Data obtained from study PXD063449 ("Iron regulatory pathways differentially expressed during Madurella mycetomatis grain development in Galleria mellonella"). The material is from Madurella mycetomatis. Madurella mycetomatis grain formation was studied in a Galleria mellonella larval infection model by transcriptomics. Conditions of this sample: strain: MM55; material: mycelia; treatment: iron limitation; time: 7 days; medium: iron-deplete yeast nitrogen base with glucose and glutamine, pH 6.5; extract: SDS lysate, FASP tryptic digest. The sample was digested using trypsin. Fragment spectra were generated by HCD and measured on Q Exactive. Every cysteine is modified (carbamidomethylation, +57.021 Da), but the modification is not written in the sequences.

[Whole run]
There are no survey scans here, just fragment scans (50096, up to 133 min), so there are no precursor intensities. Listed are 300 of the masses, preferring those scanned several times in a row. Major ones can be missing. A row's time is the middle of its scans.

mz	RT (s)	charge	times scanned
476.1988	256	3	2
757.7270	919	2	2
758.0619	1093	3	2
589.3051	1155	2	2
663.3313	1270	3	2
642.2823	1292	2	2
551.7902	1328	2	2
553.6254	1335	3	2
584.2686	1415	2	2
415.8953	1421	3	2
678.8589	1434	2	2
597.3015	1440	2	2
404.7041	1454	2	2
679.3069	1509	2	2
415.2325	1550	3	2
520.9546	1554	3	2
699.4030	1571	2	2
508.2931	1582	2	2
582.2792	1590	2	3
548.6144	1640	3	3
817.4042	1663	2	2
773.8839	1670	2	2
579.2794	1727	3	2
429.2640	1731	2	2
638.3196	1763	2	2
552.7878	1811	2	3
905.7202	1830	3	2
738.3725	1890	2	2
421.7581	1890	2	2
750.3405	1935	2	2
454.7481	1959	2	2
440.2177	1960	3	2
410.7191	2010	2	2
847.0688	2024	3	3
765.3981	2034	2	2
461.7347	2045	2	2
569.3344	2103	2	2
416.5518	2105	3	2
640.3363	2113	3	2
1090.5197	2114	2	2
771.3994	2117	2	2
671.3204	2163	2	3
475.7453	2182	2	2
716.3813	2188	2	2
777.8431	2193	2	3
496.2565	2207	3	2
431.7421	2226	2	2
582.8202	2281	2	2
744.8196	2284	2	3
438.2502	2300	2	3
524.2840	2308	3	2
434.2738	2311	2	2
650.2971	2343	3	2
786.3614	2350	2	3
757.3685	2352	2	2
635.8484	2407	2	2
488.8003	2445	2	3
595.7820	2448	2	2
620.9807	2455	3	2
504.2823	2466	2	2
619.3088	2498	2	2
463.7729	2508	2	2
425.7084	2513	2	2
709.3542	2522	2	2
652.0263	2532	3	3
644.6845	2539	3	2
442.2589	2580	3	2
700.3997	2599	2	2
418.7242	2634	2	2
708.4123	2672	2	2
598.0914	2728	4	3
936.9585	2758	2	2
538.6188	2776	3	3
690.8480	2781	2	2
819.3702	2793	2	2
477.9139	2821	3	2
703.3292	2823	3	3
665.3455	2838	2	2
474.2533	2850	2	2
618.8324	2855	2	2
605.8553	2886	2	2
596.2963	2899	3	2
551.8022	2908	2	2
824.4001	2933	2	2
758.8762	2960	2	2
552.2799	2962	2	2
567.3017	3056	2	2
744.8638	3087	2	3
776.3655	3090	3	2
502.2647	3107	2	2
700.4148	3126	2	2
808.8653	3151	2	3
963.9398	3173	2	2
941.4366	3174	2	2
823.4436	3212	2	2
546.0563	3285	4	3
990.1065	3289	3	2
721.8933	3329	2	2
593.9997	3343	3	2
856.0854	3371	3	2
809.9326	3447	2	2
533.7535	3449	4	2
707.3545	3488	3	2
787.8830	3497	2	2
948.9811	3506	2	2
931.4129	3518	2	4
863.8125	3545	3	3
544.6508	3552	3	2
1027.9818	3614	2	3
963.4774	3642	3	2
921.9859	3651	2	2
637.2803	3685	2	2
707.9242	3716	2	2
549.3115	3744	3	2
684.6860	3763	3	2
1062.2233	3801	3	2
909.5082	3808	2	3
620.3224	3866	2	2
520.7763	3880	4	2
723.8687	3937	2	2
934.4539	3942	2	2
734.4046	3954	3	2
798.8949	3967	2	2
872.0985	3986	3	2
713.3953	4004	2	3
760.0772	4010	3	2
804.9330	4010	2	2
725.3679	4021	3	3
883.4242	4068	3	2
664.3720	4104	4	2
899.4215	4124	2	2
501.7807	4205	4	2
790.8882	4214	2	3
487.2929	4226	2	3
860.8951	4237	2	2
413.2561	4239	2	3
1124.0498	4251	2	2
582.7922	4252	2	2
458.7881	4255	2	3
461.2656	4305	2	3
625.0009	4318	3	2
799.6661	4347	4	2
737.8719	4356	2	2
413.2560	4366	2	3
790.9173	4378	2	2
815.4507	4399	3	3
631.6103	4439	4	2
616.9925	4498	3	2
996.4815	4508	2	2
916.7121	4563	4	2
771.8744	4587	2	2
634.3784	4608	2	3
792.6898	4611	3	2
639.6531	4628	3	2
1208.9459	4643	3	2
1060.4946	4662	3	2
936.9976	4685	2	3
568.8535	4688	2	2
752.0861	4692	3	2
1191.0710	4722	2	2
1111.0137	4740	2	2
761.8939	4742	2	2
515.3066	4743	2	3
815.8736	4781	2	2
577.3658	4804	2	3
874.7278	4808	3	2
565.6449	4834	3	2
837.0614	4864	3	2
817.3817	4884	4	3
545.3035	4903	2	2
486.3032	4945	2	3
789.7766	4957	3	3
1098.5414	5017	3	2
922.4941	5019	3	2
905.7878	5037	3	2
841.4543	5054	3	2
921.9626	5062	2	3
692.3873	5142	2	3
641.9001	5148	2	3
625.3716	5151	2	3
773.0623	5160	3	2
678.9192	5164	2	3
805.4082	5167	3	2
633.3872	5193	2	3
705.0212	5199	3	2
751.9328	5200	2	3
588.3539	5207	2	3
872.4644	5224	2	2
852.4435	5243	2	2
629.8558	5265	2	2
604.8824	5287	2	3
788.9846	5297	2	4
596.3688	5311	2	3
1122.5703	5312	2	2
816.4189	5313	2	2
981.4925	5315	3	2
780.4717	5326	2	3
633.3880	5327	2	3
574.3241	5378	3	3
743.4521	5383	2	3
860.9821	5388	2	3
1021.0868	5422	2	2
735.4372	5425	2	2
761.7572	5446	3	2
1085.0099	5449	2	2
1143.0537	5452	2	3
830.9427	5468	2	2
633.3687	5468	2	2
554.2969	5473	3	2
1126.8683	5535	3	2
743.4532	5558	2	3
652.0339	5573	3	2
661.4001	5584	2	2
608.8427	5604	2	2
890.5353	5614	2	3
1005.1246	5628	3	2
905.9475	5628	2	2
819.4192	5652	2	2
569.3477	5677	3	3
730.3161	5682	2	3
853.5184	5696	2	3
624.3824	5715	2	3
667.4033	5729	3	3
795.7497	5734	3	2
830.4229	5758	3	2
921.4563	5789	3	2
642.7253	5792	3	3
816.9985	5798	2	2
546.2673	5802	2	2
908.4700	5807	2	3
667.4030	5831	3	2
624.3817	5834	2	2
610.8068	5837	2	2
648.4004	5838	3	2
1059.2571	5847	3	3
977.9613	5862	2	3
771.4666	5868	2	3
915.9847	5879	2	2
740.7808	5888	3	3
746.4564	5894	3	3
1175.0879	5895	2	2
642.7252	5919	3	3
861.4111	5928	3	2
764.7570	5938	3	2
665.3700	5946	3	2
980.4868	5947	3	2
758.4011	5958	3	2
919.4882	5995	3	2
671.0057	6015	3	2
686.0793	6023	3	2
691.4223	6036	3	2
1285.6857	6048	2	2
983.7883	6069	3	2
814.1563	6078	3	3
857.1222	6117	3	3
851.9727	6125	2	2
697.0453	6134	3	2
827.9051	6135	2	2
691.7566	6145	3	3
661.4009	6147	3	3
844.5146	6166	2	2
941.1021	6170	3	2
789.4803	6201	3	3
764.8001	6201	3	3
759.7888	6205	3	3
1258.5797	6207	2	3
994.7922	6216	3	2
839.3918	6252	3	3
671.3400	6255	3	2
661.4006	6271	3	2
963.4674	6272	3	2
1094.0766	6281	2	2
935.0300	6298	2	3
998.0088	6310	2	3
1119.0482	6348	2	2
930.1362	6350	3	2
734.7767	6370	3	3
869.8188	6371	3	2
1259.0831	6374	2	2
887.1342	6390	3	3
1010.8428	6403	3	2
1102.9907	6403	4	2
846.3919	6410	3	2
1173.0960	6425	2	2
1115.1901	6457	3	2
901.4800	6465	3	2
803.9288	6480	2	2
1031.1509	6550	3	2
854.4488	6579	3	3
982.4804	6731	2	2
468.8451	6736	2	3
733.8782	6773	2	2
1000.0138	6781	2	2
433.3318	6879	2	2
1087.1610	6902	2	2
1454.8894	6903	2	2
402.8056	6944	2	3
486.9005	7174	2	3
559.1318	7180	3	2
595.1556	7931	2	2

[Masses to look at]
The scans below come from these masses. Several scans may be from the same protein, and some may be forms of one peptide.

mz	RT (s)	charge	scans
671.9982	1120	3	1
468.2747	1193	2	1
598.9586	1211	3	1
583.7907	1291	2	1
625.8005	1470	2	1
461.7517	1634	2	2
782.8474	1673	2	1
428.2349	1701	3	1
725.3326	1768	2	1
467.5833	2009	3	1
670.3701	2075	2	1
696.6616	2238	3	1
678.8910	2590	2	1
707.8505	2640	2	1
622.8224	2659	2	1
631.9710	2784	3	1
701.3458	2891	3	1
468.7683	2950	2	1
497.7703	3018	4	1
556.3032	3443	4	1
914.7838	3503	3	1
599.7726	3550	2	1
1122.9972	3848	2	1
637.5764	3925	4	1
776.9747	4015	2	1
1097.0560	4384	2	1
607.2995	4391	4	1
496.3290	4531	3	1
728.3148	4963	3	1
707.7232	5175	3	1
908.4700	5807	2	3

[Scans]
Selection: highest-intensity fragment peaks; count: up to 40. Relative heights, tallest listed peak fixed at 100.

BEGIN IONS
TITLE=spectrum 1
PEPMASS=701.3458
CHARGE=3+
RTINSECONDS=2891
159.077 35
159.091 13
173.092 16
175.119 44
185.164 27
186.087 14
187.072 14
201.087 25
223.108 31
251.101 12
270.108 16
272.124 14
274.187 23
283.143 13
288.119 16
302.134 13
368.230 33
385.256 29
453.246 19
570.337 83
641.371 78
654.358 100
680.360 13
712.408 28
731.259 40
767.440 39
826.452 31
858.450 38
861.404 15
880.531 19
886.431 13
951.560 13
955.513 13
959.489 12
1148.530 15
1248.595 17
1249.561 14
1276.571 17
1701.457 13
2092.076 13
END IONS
Possible peptides:
  DATEAIREFDGANAAGQPIR - 99%
Source protein: THO complex subunit 4A (MMYC01_208752, A0A175VRG9)
Fragment ions: 159.077 (a2), 173.092 (internal AT), 175.119 (y1), 186.087 (internal AN), 187.072 (b2), 201.087 (internal EA), 270.108 (b3-H2O), 288.119 (b3), 302.134 (internal ATE), 368.230 (y3-NH3), 385.256 (y3), 570.337 (y5), 641.371 (y6), 712.408 (y7), 826.452 (y8), 886.431 (b8), 1148.530 (b10), 1276.571 (b12)

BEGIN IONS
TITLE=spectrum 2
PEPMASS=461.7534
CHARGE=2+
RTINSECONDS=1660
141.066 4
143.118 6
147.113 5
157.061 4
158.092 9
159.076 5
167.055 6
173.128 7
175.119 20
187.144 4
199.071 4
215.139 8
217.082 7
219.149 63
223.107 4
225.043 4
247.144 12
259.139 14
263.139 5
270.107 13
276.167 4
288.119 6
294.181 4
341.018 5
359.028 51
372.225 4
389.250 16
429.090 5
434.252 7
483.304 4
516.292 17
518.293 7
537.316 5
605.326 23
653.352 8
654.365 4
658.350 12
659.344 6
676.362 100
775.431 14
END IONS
Possible peptides: unknown

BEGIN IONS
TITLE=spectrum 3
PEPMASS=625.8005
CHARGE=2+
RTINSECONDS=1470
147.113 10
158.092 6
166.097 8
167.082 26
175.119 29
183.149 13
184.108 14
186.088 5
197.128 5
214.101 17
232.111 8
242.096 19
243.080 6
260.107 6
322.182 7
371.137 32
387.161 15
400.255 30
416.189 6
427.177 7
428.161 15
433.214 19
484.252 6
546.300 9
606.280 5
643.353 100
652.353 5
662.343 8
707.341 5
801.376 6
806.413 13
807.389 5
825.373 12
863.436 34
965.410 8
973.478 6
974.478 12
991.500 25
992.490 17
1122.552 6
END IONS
Possible peptides:
  QMQGYPIGNSR - 99%
Source protein: RNA-binding post-transcriptional regulator csx1 (MMYC01_208292, A0A175VX04)
Fragment ions: 158.092 (y1-NH3), 175.119 (y1), 186.088 (internal QG), 232.111 (a2), 242.096 (b2-H2O), 243.080 (b2-NH3), 260.107 (b2), 322.182 (y6++), 371.137 (b3-NH3), 416.189 (y4-NH3), 427.177 (b4-H2O), 428.161 (b4-NH3), 433.214 (y4), 546.300 (y5), 643.353 (y6), 801.376 (b7-NH3), 806.413 (y7), 863.436 (y8), 973.478 (y9-H2O), 974.478 (y9-NH3), 991.500 (y9), 1122.552 (y10)

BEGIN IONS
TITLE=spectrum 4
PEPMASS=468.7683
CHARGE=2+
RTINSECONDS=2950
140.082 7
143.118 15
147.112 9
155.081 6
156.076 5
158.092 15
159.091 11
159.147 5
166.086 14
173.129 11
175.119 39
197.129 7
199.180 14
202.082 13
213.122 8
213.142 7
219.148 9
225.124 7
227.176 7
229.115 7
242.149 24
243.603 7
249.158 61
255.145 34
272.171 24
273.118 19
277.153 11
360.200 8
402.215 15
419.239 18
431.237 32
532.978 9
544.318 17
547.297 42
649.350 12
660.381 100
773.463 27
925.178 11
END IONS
Possible peptides:
  YIIQFPR - 99%
Source protein: CENP-V/GFA domain-containing protein (MMYC01_209815, A0A175VS62)
Fragment ions: 158.092 (y1-NH3), 175.119 (y1), 199.180 (internal II-CO), 227.176 (internal II), 242.149 (internal IQ), 249.158 (a2), 255.145 (y2-NH3), 272.171 (y2), 277.153 (b2), 402.215 (y3-NH3), 419.239 (y3), 547.297 (y4), 660.381 (y5), 773.463 (y6)

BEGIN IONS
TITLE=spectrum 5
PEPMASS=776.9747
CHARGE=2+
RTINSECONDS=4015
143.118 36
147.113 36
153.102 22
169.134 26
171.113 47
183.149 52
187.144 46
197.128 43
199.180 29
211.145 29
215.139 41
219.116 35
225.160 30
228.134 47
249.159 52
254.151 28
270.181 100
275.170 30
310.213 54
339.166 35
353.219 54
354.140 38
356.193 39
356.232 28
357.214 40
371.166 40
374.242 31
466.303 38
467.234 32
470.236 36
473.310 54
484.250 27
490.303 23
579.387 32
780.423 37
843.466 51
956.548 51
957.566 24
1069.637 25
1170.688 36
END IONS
Possible peptides:
  GVILTLLNQQVQVK - 98%
Source protein: RNA-binding post-transcriptional regulator csx1 (MMYC01_208292, A0A175VX04)
Fragment ions: 147.113 (y1), 270.181 (b3), 356.193 (internal LNQ), 356.232 (y3-H2O), 357.214 (y3-NH3), 371.166 (internal NQQ), 374.242 (y3), 466.303 (b5-H2O), 470.236 (internal NQQV), 473.310 (y4), 484.250 (internal LNQQ), 579.387 (b6-H2O), 843.466 (y7), 956.548 (y8), 1069.637 (y9), 1170.688 (y10)

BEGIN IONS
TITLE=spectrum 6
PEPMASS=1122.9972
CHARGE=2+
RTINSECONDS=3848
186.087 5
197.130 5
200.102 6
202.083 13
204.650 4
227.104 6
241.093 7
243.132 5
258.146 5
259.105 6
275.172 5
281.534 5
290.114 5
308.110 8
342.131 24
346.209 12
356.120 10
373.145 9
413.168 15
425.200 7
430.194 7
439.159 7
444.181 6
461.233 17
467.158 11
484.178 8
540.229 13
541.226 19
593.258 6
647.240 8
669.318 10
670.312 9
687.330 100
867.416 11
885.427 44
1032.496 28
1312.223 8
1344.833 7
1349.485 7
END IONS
Possible peptides:
  NSGNAGYCFIEFPTPEDAQK - 99%
Source protein: RNA-binding post-transcriptional regulator csx1 (MMYC01_208292, A0A175VX04)
Fragment ions: 186.087 (internal NA), 200.102 (internal AQ), 202.083 (b2), 227.104 (internal PE), 241.093 (b3-H2O), 243.132 (internal IE), 258.146 (y2-NH3), 259.105 (b3), 275.172 (y2), 342.131 (internal PED), 346.209 (y3), 356.120 (b4-NH3), 373.145 (b4), 413.168 (internal PEDA), 425.200 (internal PTPE), 444.181 (b5), 461.233 (y4), 484.178 (b6-NH3), 540.229 (internal PTPED), 541.226 (internal PEDAQ), 647.240 (b7-NH3), 669.318 (y6-H2O), 670.312 (y6-NH3), 687.330 (y6), 867.416 (y8-H2O), 885.427 (y8), 1032.496 (y9)

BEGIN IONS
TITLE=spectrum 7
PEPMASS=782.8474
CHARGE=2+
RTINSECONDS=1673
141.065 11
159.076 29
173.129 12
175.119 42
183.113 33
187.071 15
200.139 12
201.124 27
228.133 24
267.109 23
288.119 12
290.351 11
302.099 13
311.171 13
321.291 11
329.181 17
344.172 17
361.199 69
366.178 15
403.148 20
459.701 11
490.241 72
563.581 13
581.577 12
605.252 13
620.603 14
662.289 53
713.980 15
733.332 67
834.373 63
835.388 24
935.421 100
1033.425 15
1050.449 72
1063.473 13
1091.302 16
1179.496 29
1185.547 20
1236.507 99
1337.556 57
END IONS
Possible peptides:
  GAVTGEDTTAGDEWR - 99%
Source protein: SWI/SNF and RSC complexes subunit ssr3 (MMYC01_202019, A0A175WFH0)
Fragment ions: 141.065 (internal TG-H2O), 159.076 (internal TG), 173.129 (internal VT-CO), 175.119 (y1), 183.113 (internal VT-H2O), 187.071 (internal GE), 200.139 (a3), 201.124 (internal VT), 228.133 (b3), 288.119 (internal TGE), 302.099 (internal GED), 311.171 (b4-H2O), 329.181 (b4), 344.172 (y2-NH3), 361.199 (y2), 403.148 (internal TGED), 459.701 (y8-NH3++), 490.241 (y3), 662.289 (y5), 733.332 (y6), 834.373 (y7), 935.421 (y8), 1033.425 (y9-NH3), 1050.449 (y9), 1179.496 (y10), 1236.507 (y11), 1337.556 (y12)

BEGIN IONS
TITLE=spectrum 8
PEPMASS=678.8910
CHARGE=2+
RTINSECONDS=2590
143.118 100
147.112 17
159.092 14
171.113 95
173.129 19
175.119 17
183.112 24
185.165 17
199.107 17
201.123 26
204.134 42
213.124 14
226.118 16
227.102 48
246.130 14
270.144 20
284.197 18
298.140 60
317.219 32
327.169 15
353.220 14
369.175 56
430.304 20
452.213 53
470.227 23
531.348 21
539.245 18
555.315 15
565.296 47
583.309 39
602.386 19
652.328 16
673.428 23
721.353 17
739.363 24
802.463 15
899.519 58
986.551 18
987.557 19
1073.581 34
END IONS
Possible peptides:
  AVISSPEAATIIGK - 99%
Source protein: Poly(RC)-binding protein 1 (MMYC01_206082, A0A175W1E1)
Fragment ions: 143.118 (a2), 147.112 (y1), 171.113 (b2), 173.129 (internal IS-CO), 183.112 (internal IS-H2O), 199.107 (internal PE-CO), 201.123 (internal IS), 204.134 (y2), 227.102 (internal PE), 284.197 (b3), 298.140 (internal PEA), 317.219 (y3), 353.220 (b4-H2O), 369.175 (internal PEAA), 430.304 (y4), 470.227 (internal PEAAT), 531.348 (y5), 555.315 (b6), 583.309 (internal PEAATI), 602.386 (y6), 673.428 (y7), 802.463 (y8), 899.519 (y9), 986.551 (y10), 987.557 (y10 isotope), 1073.581 (y11)

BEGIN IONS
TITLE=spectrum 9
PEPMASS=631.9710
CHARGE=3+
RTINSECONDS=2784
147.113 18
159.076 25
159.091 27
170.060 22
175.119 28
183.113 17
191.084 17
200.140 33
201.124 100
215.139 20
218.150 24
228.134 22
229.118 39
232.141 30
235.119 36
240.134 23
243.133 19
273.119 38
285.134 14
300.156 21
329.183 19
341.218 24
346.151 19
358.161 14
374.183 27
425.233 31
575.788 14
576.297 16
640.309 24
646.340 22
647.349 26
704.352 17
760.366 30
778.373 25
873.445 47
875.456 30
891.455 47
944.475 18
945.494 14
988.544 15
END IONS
Possible peptides:
  DLEEKEWDLEEFRR - 99%
Source protein: Putative gamma-glutamylcyclotransferase (MMYC01_205583, A0A175W4I1)
Fragment ions: 159.091 (immonium W), 175.119 (y1), 201.124 (a2), 229.118 (b2), 358.161 (b3), 425.233 (y6++), 575.788 (y8++), 640.309 (y9++), 704.352 (y10++), 760.366 (y11-NH3++)

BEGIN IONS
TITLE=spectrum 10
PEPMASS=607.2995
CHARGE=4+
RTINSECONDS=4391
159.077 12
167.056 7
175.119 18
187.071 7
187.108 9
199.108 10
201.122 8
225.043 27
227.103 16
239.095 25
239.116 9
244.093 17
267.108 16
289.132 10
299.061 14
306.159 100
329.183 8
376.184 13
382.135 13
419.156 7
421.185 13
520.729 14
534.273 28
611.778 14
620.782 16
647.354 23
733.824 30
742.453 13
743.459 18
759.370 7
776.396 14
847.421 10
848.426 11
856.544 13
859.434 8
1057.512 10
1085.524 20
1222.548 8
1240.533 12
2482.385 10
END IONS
Possible peptides:
  HEDPERFELSPELAEIIDMR - 99%
Source protein: SWI/SNF and RSC complexes subunit ssr3 (MMYC01_202019, A0A175WFH0)
Fragment ions: 175.119 (y1), 199.108 (internal PE-CO), 201.122 (internal LS), 227.103 (internal PE), 239.116 (a2), 267.108 (b2), 289.132 (y2-NH3), 306.159 (y2), 382.135 (b3), 421.185 (y3), 520.729 (b8++), 534.273 (y4), 611.778 (b10-H2O++), 620.782 (b10++), 647.354 (y5), 733.824 (b12++), 759.370 (y6-NH3), 776.396 (y6), 1222.548 (b10-H2O)

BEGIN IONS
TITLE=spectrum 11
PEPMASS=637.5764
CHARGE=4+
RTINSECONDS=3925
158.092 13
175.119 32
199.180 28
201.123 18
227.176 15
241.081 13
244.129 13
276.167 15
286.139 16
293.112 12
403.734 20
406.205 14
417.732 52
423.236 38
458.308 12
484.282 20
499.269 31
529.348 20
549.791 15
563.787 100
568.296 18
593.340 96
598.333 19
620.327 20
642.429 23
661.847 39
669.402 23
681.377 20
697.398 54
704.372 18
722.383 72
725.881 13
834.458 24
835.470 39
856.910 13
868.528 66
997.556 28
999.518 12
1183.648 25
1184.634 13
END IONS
Possible peptides:
  LRVDNVHYELTQEDLEGLFTR - 99%
Source protein: THO complex subunit 4A (MMYC01_208752, A0A175VRG9)
Fragment ions: 158.092 (y1-NH3), 175.119 (y1), 276.167 (y2), 293.112 (internal YE), 406.205 (y3-NH3), 417.732 (b7++), 423.236 (y3), 484.282 (b4), 499.269 (b8++), 563.787 (b9++), 593.340 (y5), 598.333 (b5), 620.327 (b10++), 661.847 (b11-H2O++), 669.402 (a6), 697.398 (b6), 704.372 (y6-H2O), 722.383 (y6), 725.881 (b12-H2O++), 834.458 (b7), 835.470 (y7), 856.910 (b14++)

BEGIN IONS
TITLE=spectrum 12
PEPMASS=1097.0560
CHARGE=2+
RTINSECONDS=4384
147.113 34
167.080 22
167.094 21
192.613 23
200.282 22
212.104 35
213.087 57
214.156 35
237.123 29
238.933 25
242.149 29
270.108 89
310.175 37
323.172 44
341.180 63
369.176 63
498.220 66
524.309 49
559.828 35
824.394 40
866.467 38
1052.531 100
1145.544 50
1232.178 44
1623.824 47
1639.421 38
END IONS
Possible peptides:
  SLPDGVEETLVGEGDVALTYK isolated at M+1 - 90%
Source protein: SWI/SNF and RSC complexes subunit ssr3 (MMYC01_202019, A0A175WFH0)
Fragment ions: 147.113 (y1), 270.108 (internal PDG), 310.175 (y2), 369.176 (internal PDGV), 498.220 (internal PDGVE), 524.309 (y4), 866.467 (y8), 1052.531 (y10), 1623.824 (y15)

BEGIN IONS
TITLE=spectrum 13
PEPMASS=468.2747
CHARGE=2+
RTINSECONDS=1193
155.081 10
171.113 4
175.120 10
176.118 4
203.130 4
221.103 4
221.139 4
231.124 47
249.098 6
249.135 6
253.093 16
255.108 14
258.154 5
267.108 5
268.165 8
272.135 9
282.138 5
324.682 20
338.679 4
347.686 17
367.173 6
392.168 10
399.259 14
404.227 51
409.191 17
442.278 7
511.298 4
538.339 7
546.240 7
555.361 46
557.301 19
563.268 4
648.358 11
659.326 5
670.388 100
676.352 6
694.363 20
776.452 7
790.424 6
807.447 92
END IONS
Possible peptides:
  KHGIPEVR - 40%
Source protein: D-xylose 1-dehydrogenase (NADP(+), D-xylono-1,5-lactone-forming) (MMYC01_206821, A0A175VWQ0), if the peptide is right
Fragment ions: 171.113 (internal GI), 175.120 (y1), 249.135 (b2-NH3), 258.154 (b5-H2O++), 268.165 (internal GIP), 404.227 (y7++), 670.388 (y6), 790.424 (y7-NH3), 807.447 (y7)

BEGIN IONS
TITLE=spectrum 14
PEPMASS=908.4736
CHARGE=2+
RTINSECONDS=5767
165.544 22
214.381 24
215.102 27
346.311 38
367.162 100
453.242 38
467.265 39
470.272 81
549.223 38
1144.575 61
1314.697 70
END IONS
Possible peptides:
  (ac)-ATSTVGLINNWFPPTR - 90%
Source protein: Steroid 5-alpha-reductase DET2 (MMYC01_207681, A0A175W0E3)
Fragment ions: 215.102 (b2), 453.242 (y4-NH3), 470.272 (y4), 1144.575 (y9), 1314.697 (y11)

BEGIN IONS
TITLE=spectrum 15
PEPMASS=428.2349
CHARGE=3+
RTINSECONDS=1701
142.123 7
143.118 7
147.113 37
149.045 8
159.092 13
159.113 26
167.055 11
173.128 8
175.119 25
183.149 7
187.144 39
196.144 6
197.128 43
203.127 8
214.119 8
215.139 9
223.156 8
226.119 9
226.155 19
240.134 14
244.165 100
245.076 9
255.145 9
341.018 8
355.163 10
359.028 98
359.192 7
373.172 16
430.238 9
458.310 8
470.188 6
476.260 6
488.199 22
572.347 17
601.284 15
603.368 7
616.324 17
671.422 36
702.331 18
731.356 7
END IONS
Possible peptides: not identified

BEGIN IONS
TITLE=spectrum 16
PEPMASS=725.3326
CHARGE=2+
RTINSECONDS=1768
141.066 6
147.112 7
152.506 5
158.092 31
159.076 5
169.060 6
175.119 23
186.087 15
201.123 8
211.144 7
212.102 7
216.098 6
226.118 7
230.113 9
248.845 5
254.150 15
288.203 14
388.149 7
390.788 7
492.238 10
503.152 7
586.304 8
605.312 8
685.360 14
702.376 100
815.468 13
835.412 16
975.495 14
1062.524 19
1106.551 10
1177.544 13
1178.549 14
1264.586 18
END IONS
Possible peptides:
  NASDSCLPLSTER - 99%
Source protein: Poly(RC)-binding protein 1 (MMYC01_206082, A0A175W1E1)
Fragment ions: 141.066 (internal AS-H2O), 158.092 (a2), 159.076 (internal AS), 169.060 (b2-NH3), 175.119 (y1), 186.087 (b2), 201.123 (internal LS), 211.144 (internal LP), 388.149 (b4), 492.238 (y4), 685.360 (y6-NH3), 702.376 (y6), 815.468 (y7), 975.495 (y8), 1062.524 (y9), 1177.544 (y10), 1178.549 (y10 isotope), 1264.586 (y11)

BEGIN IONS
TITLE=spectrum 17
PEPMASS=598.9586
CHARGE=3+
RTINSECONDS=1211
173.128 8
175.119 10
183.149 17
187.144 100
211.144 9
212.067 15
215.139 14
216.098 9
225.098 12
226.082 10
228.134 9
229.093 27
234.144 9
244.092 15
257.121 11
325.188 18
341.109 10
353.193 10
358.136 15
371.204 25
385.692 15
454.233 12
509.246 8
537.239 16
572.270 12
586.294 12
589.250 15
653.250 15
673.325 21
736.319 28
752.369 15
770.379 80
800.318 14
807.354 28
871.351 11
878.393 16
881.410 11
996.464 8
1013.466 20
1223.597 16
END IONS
Possible peptides:
  TLNNEPLNEPSSQHSK - 99%
Source protein: Poly(RC)-binding protein 1 (MMYC01_206082, A0A175W1E1)
Fragment ions: 183.149 (internal PL-CO), 187.144 (a2), 211.144 (internal PL), 215.139 (b2), 216.098 (internal SQ), 225.098 (internal HS), 226.082 (internal NE-H2O), 228.134 (internal LN), 229.093 (internal NN), 234.144 (y2), 244.092 (internal NE), 325.188 (internal PLN), 353.193 (y3-H2O), 358.136 (internal NNE), 371.204 (y3), 385.692 (y7++), 454.233 (internal NEPL), 537.239 (internal PSSQH), 572.270 (b5), 586.294 (y5), 673.325 (y6), 752.369 (y7-H2O), 770.379 (y7), 881.410 (y8-H2O), 1013.466 (y9), 1223.597 (y11)

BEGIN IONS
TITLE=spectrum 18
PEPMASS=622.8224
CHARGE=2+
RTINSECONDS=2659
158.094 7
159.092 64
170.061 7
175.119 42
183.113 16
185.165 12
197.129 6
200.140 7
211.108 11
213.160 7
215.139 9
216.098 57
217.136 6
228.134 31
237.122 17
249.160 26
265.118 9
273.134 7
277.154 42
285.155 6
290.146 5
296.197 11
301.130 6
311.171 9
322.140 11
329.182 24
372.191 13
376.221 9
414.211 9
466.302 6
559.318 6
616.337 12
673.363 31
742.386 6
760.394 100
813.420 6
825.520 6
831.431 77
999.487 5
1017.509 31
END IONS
Possible peptides:
  LNWASGGGLVDR - 99%
Source protein: RNA-binding post-transcriptional regulator csx1 (MMYC01_208292, A0A175VX04)
Fragment ions: 158.094 (y1-NH3), 159.092 (immonium W), 175.119 (y1), 185.165 (internal LV-CO), 200.140 (a2), 211.108 (b2-NH3), 213.160 (internal LV), 216.098 (internal ASG), 228.134 (b2), 273.134 (internal NW-CO), 285.155 (internal GGGL), 290.146 (y2), 301.130 (internal NW), 372.191 (y3-NH3), 414.211 (b3), 559.318 (y5), 616.337 (y6), 673.363 (y7), 742.386 (y8-H2O), 760.394 (y8), 813.420 (y9-H2O), 831.431 (y9), 1017.509 (y10)

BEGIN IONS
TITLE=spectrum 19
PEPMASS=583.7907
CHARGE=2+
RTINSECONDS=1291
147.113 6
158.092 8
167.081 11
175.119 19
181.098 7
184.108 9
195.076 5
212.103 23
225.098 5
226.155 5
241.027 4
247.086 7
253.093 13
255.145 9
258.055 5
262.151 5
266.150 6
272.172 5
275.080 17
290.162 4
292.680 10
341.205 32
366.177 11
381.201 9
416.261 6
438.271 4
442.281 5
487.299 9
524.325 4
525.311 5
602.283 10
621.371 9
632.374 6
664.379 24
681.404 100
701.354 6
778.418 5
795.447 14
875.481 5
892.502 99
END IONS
Possible peptides:
  NCPNPPAAGLR - 99%
Source protein: Zinc finger protein GIS2 (MMYC01_202645, A0A175WCR6)
Fragment ions: 158.092 (y1-NH3), 175.119 (y1), 184.108 (internal PN-CO), 212.103 (internal PN), 247.086 (a2), 258.055 (b2-NH3), 266.150 (internal PPA), 275.080 (b2), 292.680 (y6++), 341.205 (y7++), 416.261 (y4), 487.299 (y5), 664.379 (y7-NH3), 681.404 (y7), 778.418 (y8-NH3), 795.447 (y8), 875.481 (y9-NH3), 892.502 (y9)

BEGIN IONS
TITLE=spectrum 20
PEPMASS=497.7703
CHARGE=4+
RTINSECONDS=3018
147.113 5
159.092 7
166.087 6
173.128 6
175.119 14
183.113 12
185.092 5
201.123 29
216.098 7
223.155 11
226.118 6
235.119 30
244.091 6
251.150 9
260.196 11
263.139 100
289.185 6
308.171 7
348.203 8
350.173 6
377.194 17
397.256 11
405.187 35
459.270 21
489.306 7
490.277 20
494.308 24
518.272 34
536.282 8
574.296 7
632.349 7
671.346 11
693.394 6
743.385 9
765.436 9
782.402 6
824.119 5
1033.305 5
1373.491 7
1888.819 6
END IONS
Possible peptides:
  EVGHIPQLNEYLTPHLK - 90%
Source protein: SWI/SNF and RSC complexes subunit ssr3 (MMYC01_202019, A0A175WFH0)
Fragment ions: 147.113 (y1), 201.123 (a2), 260.196 (y2), 308.171 (internal GHI), 348.203 (internal HIP), 397.256 (y3), 405.187 (b4-H2O), 494.308 (y4), 518.272 (b5-H2O), 536.282 (b5), 743.385 (b7-H2O)

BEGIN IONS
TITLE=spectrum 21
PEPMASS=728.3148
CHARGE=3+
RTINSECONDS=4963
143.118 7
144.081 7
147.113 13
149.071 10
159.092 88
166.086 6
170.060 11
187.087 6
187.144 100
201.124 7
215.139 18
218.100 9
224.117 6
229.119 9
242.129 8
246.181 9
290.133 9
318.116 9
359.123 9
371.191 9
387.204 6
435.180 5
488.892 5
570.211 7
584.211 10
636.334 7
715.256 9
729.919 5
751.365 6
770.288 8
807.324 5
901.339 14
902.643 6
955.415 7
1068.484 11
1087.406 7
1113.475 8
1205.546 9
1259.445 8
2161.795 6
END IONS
Possible peptides:
  TLWMGEMEHWMDENFVK - 90%
Source protein: RNA-binding post-transcriptional regulator csx1 (MMYC01_208292, A0A175VX04)
Fragment ions: 147.113 (y1), 159.092 (immonium W), 187.144 (a2), 215.139 (b2), 246.181 (y2), 570.211 (internal HWMD), 636.334 (y5), 751.365 (y6), 1068.484 (y8), 1205.546 (y9)

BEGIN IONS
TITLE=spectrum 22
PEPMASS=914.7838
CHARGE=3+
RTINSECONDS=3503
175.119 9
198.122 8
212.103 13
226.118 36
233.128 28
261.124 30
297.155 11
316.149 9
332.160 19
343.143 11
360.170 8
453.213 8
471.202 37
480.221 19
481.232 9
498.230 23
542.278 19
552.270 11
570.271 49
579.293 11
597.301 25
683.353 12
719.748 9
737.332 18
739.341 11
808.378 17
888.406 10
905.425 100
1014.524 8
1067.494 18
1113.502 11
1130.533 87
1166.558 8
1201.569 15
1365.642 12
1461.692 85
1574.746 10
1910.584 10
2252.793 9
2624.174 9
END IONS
Possible peptides:
  SGGPAGAVPGGMQVIPYAPQPAGGNYGNR isolated at M+2 - 90%
Source protein: Poly(RC)-binding protein 1 (MMYC01_206082, A0A175W1E1)
Fragment ions: 175.119 (y1), 198.122 (internal PQ-CO), 212.103 (internal GGP), 226.118 (internal PQ), 233.128 (internal PY-CO), 261.124 (internal PY), 297.155 (internal APQ), 332.160 (internal PYA), 343.143 (internal PGGM), 453.213 (y9++), 471.202 (internal PGGMQ), 480.221 (b7-H2O), 498.230 (b7), 570.271 (internal PGGMQV), 579.293 (b8-H2O), 597.301 (b8), 737.332 (y7), 808.378 (y8), 888.406 (y9-NH3), 905.425 (y9), 1067.494 (b13), 1113.502 (y11-NH3), 1130.533 (y11), 1166.558 (b14), 1201.569 (y12), 1461.692 (y14), 1574.746 (y15)

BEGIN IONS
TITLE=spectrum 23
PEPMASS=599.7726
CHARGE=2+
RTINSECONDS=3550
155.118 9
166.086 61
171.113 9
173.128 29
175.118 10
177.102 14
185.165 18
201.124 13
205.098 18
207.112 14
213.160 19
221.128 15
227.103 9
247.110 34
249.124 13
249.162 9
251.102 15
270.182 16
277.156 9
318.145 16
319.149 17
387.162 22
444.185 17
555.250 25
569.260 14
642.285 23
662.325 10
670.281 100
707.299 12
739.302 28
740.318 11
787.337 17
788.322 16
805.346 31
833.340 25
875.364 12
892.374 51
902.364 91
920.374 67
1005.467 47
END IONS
Possible peptides:
  DDRGPEYSIF - 99%
Source protein: RNA-binding post-transcriptional regulator csx1 (MMYC01_208292, A0A175VX04)
Fragment ions: 166.086 (y1), 387.162 (b3), 444.185 (b4), 642.285 (a6), 670.281 (b6), 805.346 (a7), 833.340 (b7), 892.374 (a8), 902.364 (b8-H2O), 920.374 (b8)

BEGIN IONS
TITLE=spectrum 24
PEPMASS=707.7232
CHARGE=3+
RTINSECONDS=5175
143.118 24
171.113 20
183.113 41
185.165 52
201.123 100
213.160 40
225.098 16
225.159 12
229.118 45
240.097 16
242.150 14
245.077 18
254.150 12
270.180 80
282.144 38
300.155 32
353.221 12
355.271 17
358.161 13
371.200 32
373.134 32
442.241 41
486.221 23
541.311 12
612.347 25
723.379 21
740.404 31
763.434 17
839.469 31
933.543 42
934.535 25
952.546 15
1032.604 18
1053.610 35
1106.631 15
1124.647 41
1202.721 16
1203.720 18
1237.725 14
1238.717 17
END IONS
Possible peptides:
  EVAVLDEQLATLVQAVAHSK - 99%
Source protein: SWI/SNF and RSC complexes subunit ssr3 (MMYC01_202019, A0A175WFH0)
Fragment ions: 143.118 (internal VA-CO), 171.113 (internal VA), 185.165 (internal VL-CO), 201.123 (a2), 213.160 (internal VL), 225.098 (internal HS), 229.118 (b2), 242.150 (internal QL), 245.077 (internal DE), 270.180 (internal VAV), 282.144 (b3-H2O), 300.155 (b3), 358.161 (internal LDE), 371.200 (y3), 373.134 (internal DEQ), 442.241 (y4), 486.221 (internal LDEQ), 541.311 (y5), 612.347 (y6), 723.379 (y7-NH3), 740.404 (y7), 839.469 (y8), 934.535 (y9-H2O), 952.546 (y9), 1053.610 (y10), 1106.631 (y11-H2O), 1124.647 (y11), 1237.725 (y12)

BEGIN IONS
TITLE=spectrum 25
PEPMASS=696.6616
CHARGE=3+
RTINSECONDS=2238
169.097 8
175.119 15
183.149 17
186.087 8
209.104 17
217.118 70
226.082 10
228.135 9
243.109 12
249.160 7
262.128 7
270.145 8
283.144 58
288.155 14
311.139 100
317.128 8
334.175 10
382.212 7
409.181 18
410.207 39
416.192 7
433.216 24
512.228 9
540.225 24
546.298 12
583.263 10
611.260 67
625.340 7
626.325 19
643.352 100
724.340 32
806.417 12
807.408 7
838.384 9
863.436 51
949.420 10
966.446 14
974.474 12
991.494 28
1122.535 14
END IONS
Relative to scan 3, this peptide measures about 837.38 Da heavier. Shared peaks include scan 3's y1, y4, y5, y6, y7, y8, y9 and y10.
Possible peptides:
  HAAEMAINQMQGYPIGNSR - 99%
Source protein: RNA-binding post-transcriptional regulator csx1 (MMYC01_208292, A0A175VX04)
Fragment ions: 175.119 (y1), 186.087 (internal QG), 209.104 (b2), 228.135 (internal IN), 243.109 (internal NQ), 262.128 (b3-H2O), 317.128 (internal MQG), 409.181 (b4), 416.192 (y4-NH3), 433.216 (y4), 512.228 (a5), 540.225 (b5), 546.298 (y5), 583.263 (a6), 611.260 (b6), 625.340 (y6-H2O), 626.325 (y6-NH3), 643.352 (y6), 724.340 (b7), 806.417 (y7), 838.384 (b8), 863.436 (y8), 949.420 (b9-NH3), 966.446 (b9), 974.474 (y9-NH3), 991.494 (y9), 1122.535 (y10)

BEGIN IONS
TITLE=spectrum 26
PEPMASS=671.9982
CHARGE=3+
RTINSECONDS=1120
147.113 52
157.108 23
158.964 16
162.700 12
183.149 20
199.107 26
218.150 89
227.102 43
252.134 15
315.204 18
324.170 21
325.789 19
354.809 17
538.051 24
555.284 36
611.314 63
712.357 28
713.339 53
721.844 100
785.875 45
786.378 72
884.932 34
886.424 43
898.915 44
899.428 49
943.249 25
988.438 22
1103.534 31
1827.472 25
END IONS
Possible peptides:
  RPLEDTSSPSRTDQPEAK - 90%
Source protein: Poly(RC)-binding protein 1 (MMYC01_206082, A0A175W1E1)
Fragment ions: 147.113 (y1), 199.107 (internal PE-CO), 218.150 (y2), 227.102 (internal PE), 555.284 (y5-NH3), 611.314 (b5), 712.357 (b6), 713.339 (b13-NH3++), 721.844 (b13++), 785.875 (b14++), 786.378 (b14++ isotope), 886.424 (b8), 898.915 (b16++)

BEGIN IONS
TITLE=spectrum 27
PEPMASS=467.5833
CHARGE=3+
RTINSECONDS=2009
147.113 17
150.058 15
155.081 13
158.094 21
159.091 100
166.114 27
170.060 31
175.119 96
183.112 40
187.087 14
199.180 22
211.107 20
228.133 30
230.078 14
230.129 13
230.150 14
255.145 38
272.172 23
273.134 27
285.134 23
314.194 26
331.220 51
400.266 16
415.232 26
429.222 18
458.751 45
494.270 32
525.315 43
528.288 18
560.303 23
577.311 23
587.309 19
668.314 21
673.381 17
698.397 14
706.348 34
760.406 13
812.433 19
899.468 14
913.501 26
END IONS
Possible peptides:
  LNWASGGGLVDRR - 99%
Source protein: RNA-binding post-transcriptional regulator csx1 (MMYC01_208292, A0A175VX04)
Fragment ions: 158.094 (y1-NH3), 159.091 (immonium W), 166.114 (y2++), 175.119 (y1), 211.107 (b2-NH3), 228.133 (b2), 314.194 (y2-NH3), 331.220 (y2), 415.232 (y8++), 429.222 (y3-NH3), 458.751 (y9++), 494.270 (y10++), 528.288 (y4-NH3), 587.309 (y11++), 668.314 (b7-H2O), 698.397 (y6-NH3), 812.433 (y8-NH3), 899.468 (y9-NH3)

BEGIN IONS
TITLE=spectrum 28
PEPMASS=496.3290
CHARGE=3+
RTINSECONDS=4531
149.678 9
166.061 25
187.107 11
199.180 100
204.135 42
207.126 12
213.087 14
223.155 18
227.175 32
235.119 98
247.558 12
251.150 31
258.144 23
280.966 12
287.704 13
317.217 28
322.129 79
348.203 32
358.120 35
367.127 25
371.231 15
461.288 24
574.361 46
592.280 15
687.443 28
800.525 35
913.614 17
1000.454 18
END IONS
Possible peptides:
  LLIPHILIGSIIGK - 99%
Source protein: Poly(RC)-binding protein 1 (MMYC01_206082, A0A175W1E1)
Fragment ions: 187.107 (y2-NH3), 199.180 (a2), 204.135 (y2), 227.175 (b2), 258.144 (internal IGS), 317.217 (y3), 574.361 (b5), 687.443 (b6), 800.525 (b7), 913.614 (b8)

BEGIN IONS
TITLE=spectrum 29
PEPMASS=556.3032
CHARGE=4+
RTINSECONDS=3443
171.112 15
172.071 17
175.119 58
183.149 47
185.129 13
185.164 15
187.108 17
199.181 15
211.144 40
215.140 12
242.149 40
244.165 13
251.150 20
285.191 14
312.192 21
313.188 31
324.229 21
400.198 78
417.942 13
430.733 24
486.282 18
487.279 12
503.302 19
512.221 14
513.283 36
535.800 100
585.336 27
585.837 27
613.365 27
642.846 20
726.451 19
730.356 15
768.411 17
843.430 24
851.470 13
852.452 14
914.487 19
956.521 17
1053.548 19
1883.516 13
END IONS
Possible peptides:
  YVHLPASAVDVPLLEDATRR - 99%
Source protein: U6 snRNA-associated Sm-like protein LSm2 (MMYC01_209416, A0A175VTM7)
Fragment ions: 171.112 (internal AV), 175.119 (y1), 183.149 (internal LP-CO), 211.144 (internal LP), 251.150 (internal HL), 324.229 (internal PLL), 400.198 (b3), 430.733 (y7++), 486.282 (y4-NH3), 487.279 (y8++), 503.302 (y4), 513.283 (b4), 535.800 (y9++), 585.336 (y10++), 585.837 (y10++ isotope), 642.846 (y11++), 730.356 (y6-NH3), 768.411 (b7), 843.430 (y7-NH3), 956.521 (y8-NH3), 1053.548 (b10)

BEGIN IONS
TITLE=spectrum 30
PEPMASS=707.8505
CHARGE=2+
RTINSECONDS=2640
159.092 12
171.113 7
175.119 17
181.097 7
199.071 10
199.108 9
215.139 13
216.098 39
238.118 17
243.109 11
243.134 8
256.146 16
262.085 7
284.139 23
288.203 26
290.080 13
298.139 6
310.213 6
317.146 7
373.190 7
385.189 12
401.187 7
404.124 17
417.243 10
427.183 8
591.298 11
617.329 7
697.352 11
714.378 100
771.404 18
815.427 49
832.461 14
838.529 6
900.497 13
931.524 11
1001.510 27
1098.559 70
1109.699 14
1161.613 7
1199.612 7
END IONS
Possible peptides:
  TNTPWTPAEELR - 99%
Source protein: Uncharacterized protein (MMYC01_200386, A0A175WGN8)
Fragment ions: 159.092 (immonium W), 171.113 (internal TP-CO), 175.119 (y1), 181.097 (internal TP-H2O), 199.071 (b2-NH3), 199.108 (internal TP), 215.139 (internal EL-CO), 216.098 (b2), 243.134 (internal EL), 256.146 (internal PW-CO), 284.139 (internal PW), 288.203 (y2), 298.139 (internal PAE), 317.146 (b3), 385.189 (internal TPW), 417.243 (y3), 427.183 (internal PAEE), 591.298 (y10-H2O++), 617.329 (y5), 697.352 (y6-NH3), 714.378 (y6), 815.427 (y7), 1001.510 (y8), 1098.559 (y9), 1199.612 (y10)

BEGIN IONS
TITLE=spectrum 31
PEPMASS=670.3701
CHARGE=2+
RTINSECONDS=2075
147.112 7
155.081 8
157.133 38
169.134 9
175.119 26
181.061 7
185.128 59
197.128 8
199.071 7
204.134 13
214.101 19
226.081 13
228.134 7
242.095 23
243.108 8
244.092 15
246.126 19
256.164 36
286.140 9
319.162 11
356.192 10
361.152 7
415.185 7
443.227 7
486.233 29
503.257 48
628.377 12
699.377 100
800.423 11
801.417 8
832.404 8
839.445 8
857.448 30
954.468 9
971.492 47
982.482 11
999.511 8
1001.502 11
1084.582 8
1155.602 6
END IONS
Possible peptides:
  ALALNGTPVPGSSR - 99%
Source protein: RNA-binding post-transcriptional regulator csx1 (MMYC01_208292, A0A175VX04)
Fragment ions: 155.081 (internal PG), 157.133 (a2), 169.134 (internal PV-CO), 175.119 (y1), 185.128 (b2), 197.128 (internal PV), 228.134 (internal LN), 256.164 (b3), 356.192 (internal ALNG), 486.233 (y5-NH3), 503.257 (y5), 699.377 (y7), 800.423 (y8), 839.445 (y9-H2O), 857.448 (y9), 954.468 (y10-NH3), 971.492 (y10), 1084.582 (y11), 1155.602 (y12)

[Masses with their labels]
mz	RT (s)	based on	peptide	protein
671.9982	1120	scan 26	RPLEDTSSPSRTDQPEAK	Poly(RC)-binding protein 1 (A0A175W1E1)
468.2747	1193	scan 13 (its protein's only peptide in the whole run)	KHGIPEVR (only a guess)	D-xylose 1-dehydrogenase (NADP(+), D-xylono-1,5-lactone-forming) (A0A175VWQ0), if the peptide is right (rests on one peptide)
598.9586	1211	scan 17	TLNNEPLNEPSSQHSK	Poly(RC)-binding protein 1 (A0A175W1E1)
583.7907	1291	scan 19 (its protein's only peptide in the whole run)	NCPNPPAAGLR	Zinc finger protein GIS2 (A0A175WCR6) (rests on one peptide)
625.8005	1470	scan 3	QMQGYPIGNSR	RNA-binding post-transcriptional regulator csx1 (A0A175VX04)
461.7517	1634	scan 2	not assigned	-
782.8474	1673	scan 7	GAVTGEDTTAGDEWR	SWI/SNF and RSC complexes subunit ssr3 (A0A175WFH0)
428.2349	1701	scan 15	not assigned	-
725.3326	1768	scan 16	NASDSCLPLSTER	Poly(RC)-binding protein 1 (A0A175W1E1)
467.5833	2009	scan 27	LNWASGGGLVDRR	RNA-binding post-transcriptional regulator csx1 (A0A175VX04)
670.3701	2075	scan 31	ALALNGTPVPGSSR	RNA-binding post-transcriptional regulator csx1 (A0A175VX04)
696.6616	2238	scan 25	HAAEMAINQMQGYPIGNSR	RNA-binding post-transcriptional regulator csx1 (A0A175VX04)
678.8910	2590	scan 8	AVISSPEAATIIGK	Poly(RC)-binding protein 1 (A0A175W1E1)
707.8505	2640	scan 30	TNTPWTPAEELR	Uncharacterized protein (A0A175WGN8)
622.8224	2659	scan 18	LNWASGGGLVDR	RNA-binding post-transcriptional regulator csx1 (A0A175VX04)
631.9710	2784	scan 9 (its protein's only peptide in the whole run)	DLEEKEWDLEEFRR	Putative gamma-glutamylcyclotransferase (A0A175W4I1) (rests on one peptide)
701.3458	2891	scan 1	DATEAIREFDGANAAGQPIR	THO complex subunit 4A (A0A175VRG9)
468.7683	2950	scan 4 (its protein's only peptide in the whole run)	YIIQFPR	CENP-V/GFA domain-containing protein (A0A175VS62) (rests on one peptide)
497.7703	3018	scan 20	EVGHIPQLNEYLTPHLK	SWI/SNF and RSC complexes subunit ssr3 (A0A175WFH0)
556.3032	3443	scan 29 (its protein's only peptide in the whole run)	YVHLPASAVDVPLLEDATRR	U6 snRNA-associated Sm-like protein LSm2 (A0A175VTM7) (rests on one peptide)
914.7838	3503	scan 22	SGGPAGAVPGGMQVIPYAPQPAGGNYGNR isolated at M+2	Poly(RC)-binding protein 1 (A0A175W1E1)
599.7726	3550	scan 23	DDRGPEYSIF	RNA-binding post-transcriptional regulator csx1 (A0A175VX04)
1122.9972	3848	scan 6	NSGNAGYCFIEFPTPEDAQK	RNA-binding post-transcriptional regulator csx1 (A0A175VX04)
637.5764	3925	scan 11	LRVDNVHYELTQEDLEGLFTR	THO complex subunit 4A (A0A175VRG9)
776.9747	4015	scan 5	GVILTLLNQQVQVK	RNA-binding post-transcriptional regulator csx1 (A0A175VX04)
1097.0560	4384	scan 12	SLPDGVEETLVGEGDVALTYK isolated at M+1	SWI/SNF and RSC complexes subunit ssr3 (A0A175WFH0)
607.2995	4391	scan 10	HEDPERFELSPELAEIIDMR	SWI/SNF and RSC complexes subunit ssr3 (A0A175WFH0)
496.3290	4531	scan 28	LLIPHILIGSIIGK	Poly(RC)-binding protein 1 (A0A175W1E1)
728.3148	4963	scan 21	TLWMGEMEHWMDENFVK	RNA-binding post-transcriptional regulator csx1 (A0A175VX04)
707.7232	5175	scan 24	EVAVLDEQLATLVQAVAHSK	SWI/SNF and RSC complexes subunit ssr3 (A0A175WFH0)
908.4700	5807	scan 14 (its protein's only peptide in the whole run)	(ac)-ATSTVGLINNWFPPTR	Steroid 5-alpha-reductase DET2 (A0A175W0E3) (rests on one peptide)

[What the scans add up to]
- Scans 1 and 11: 2 peptides of THO complex subunit 4A (MMYC01_208752, A0A175VRG9). These scans cover residues 156-176 and 206-225 of its 384 residues.
- Scans 3, 5, 6, 18, 21, 23, 25, 27 and 31: 9 peptides of RNA-binding post-transcriptional regulator csx1 (MMYC01_208292, A0A175VX04). These scans cover residues 42-72, 78-111, 115-137 and 314-332 of its 398 residues.
- Scans 7, 10, 12, 20 and 24: 5 peptides of SWI/SNF and RSC complexes subunit ssr3 (MMYC01_202019, A0A175WFH0). These scans cover residues 42-62, 260-279, 321-337, 392-411 and 449-463 of its 491 residues.
- Scans 8, 16, 17, 22, 26 and 28: 6 peptides of Poly(RC)-binding protein 1 (MMYC01_206082, A0A175W1E1). These scans cover residues 13-30, 126-139, 188-203, 209-222, 239-251 and 293-321 of its 480 residues.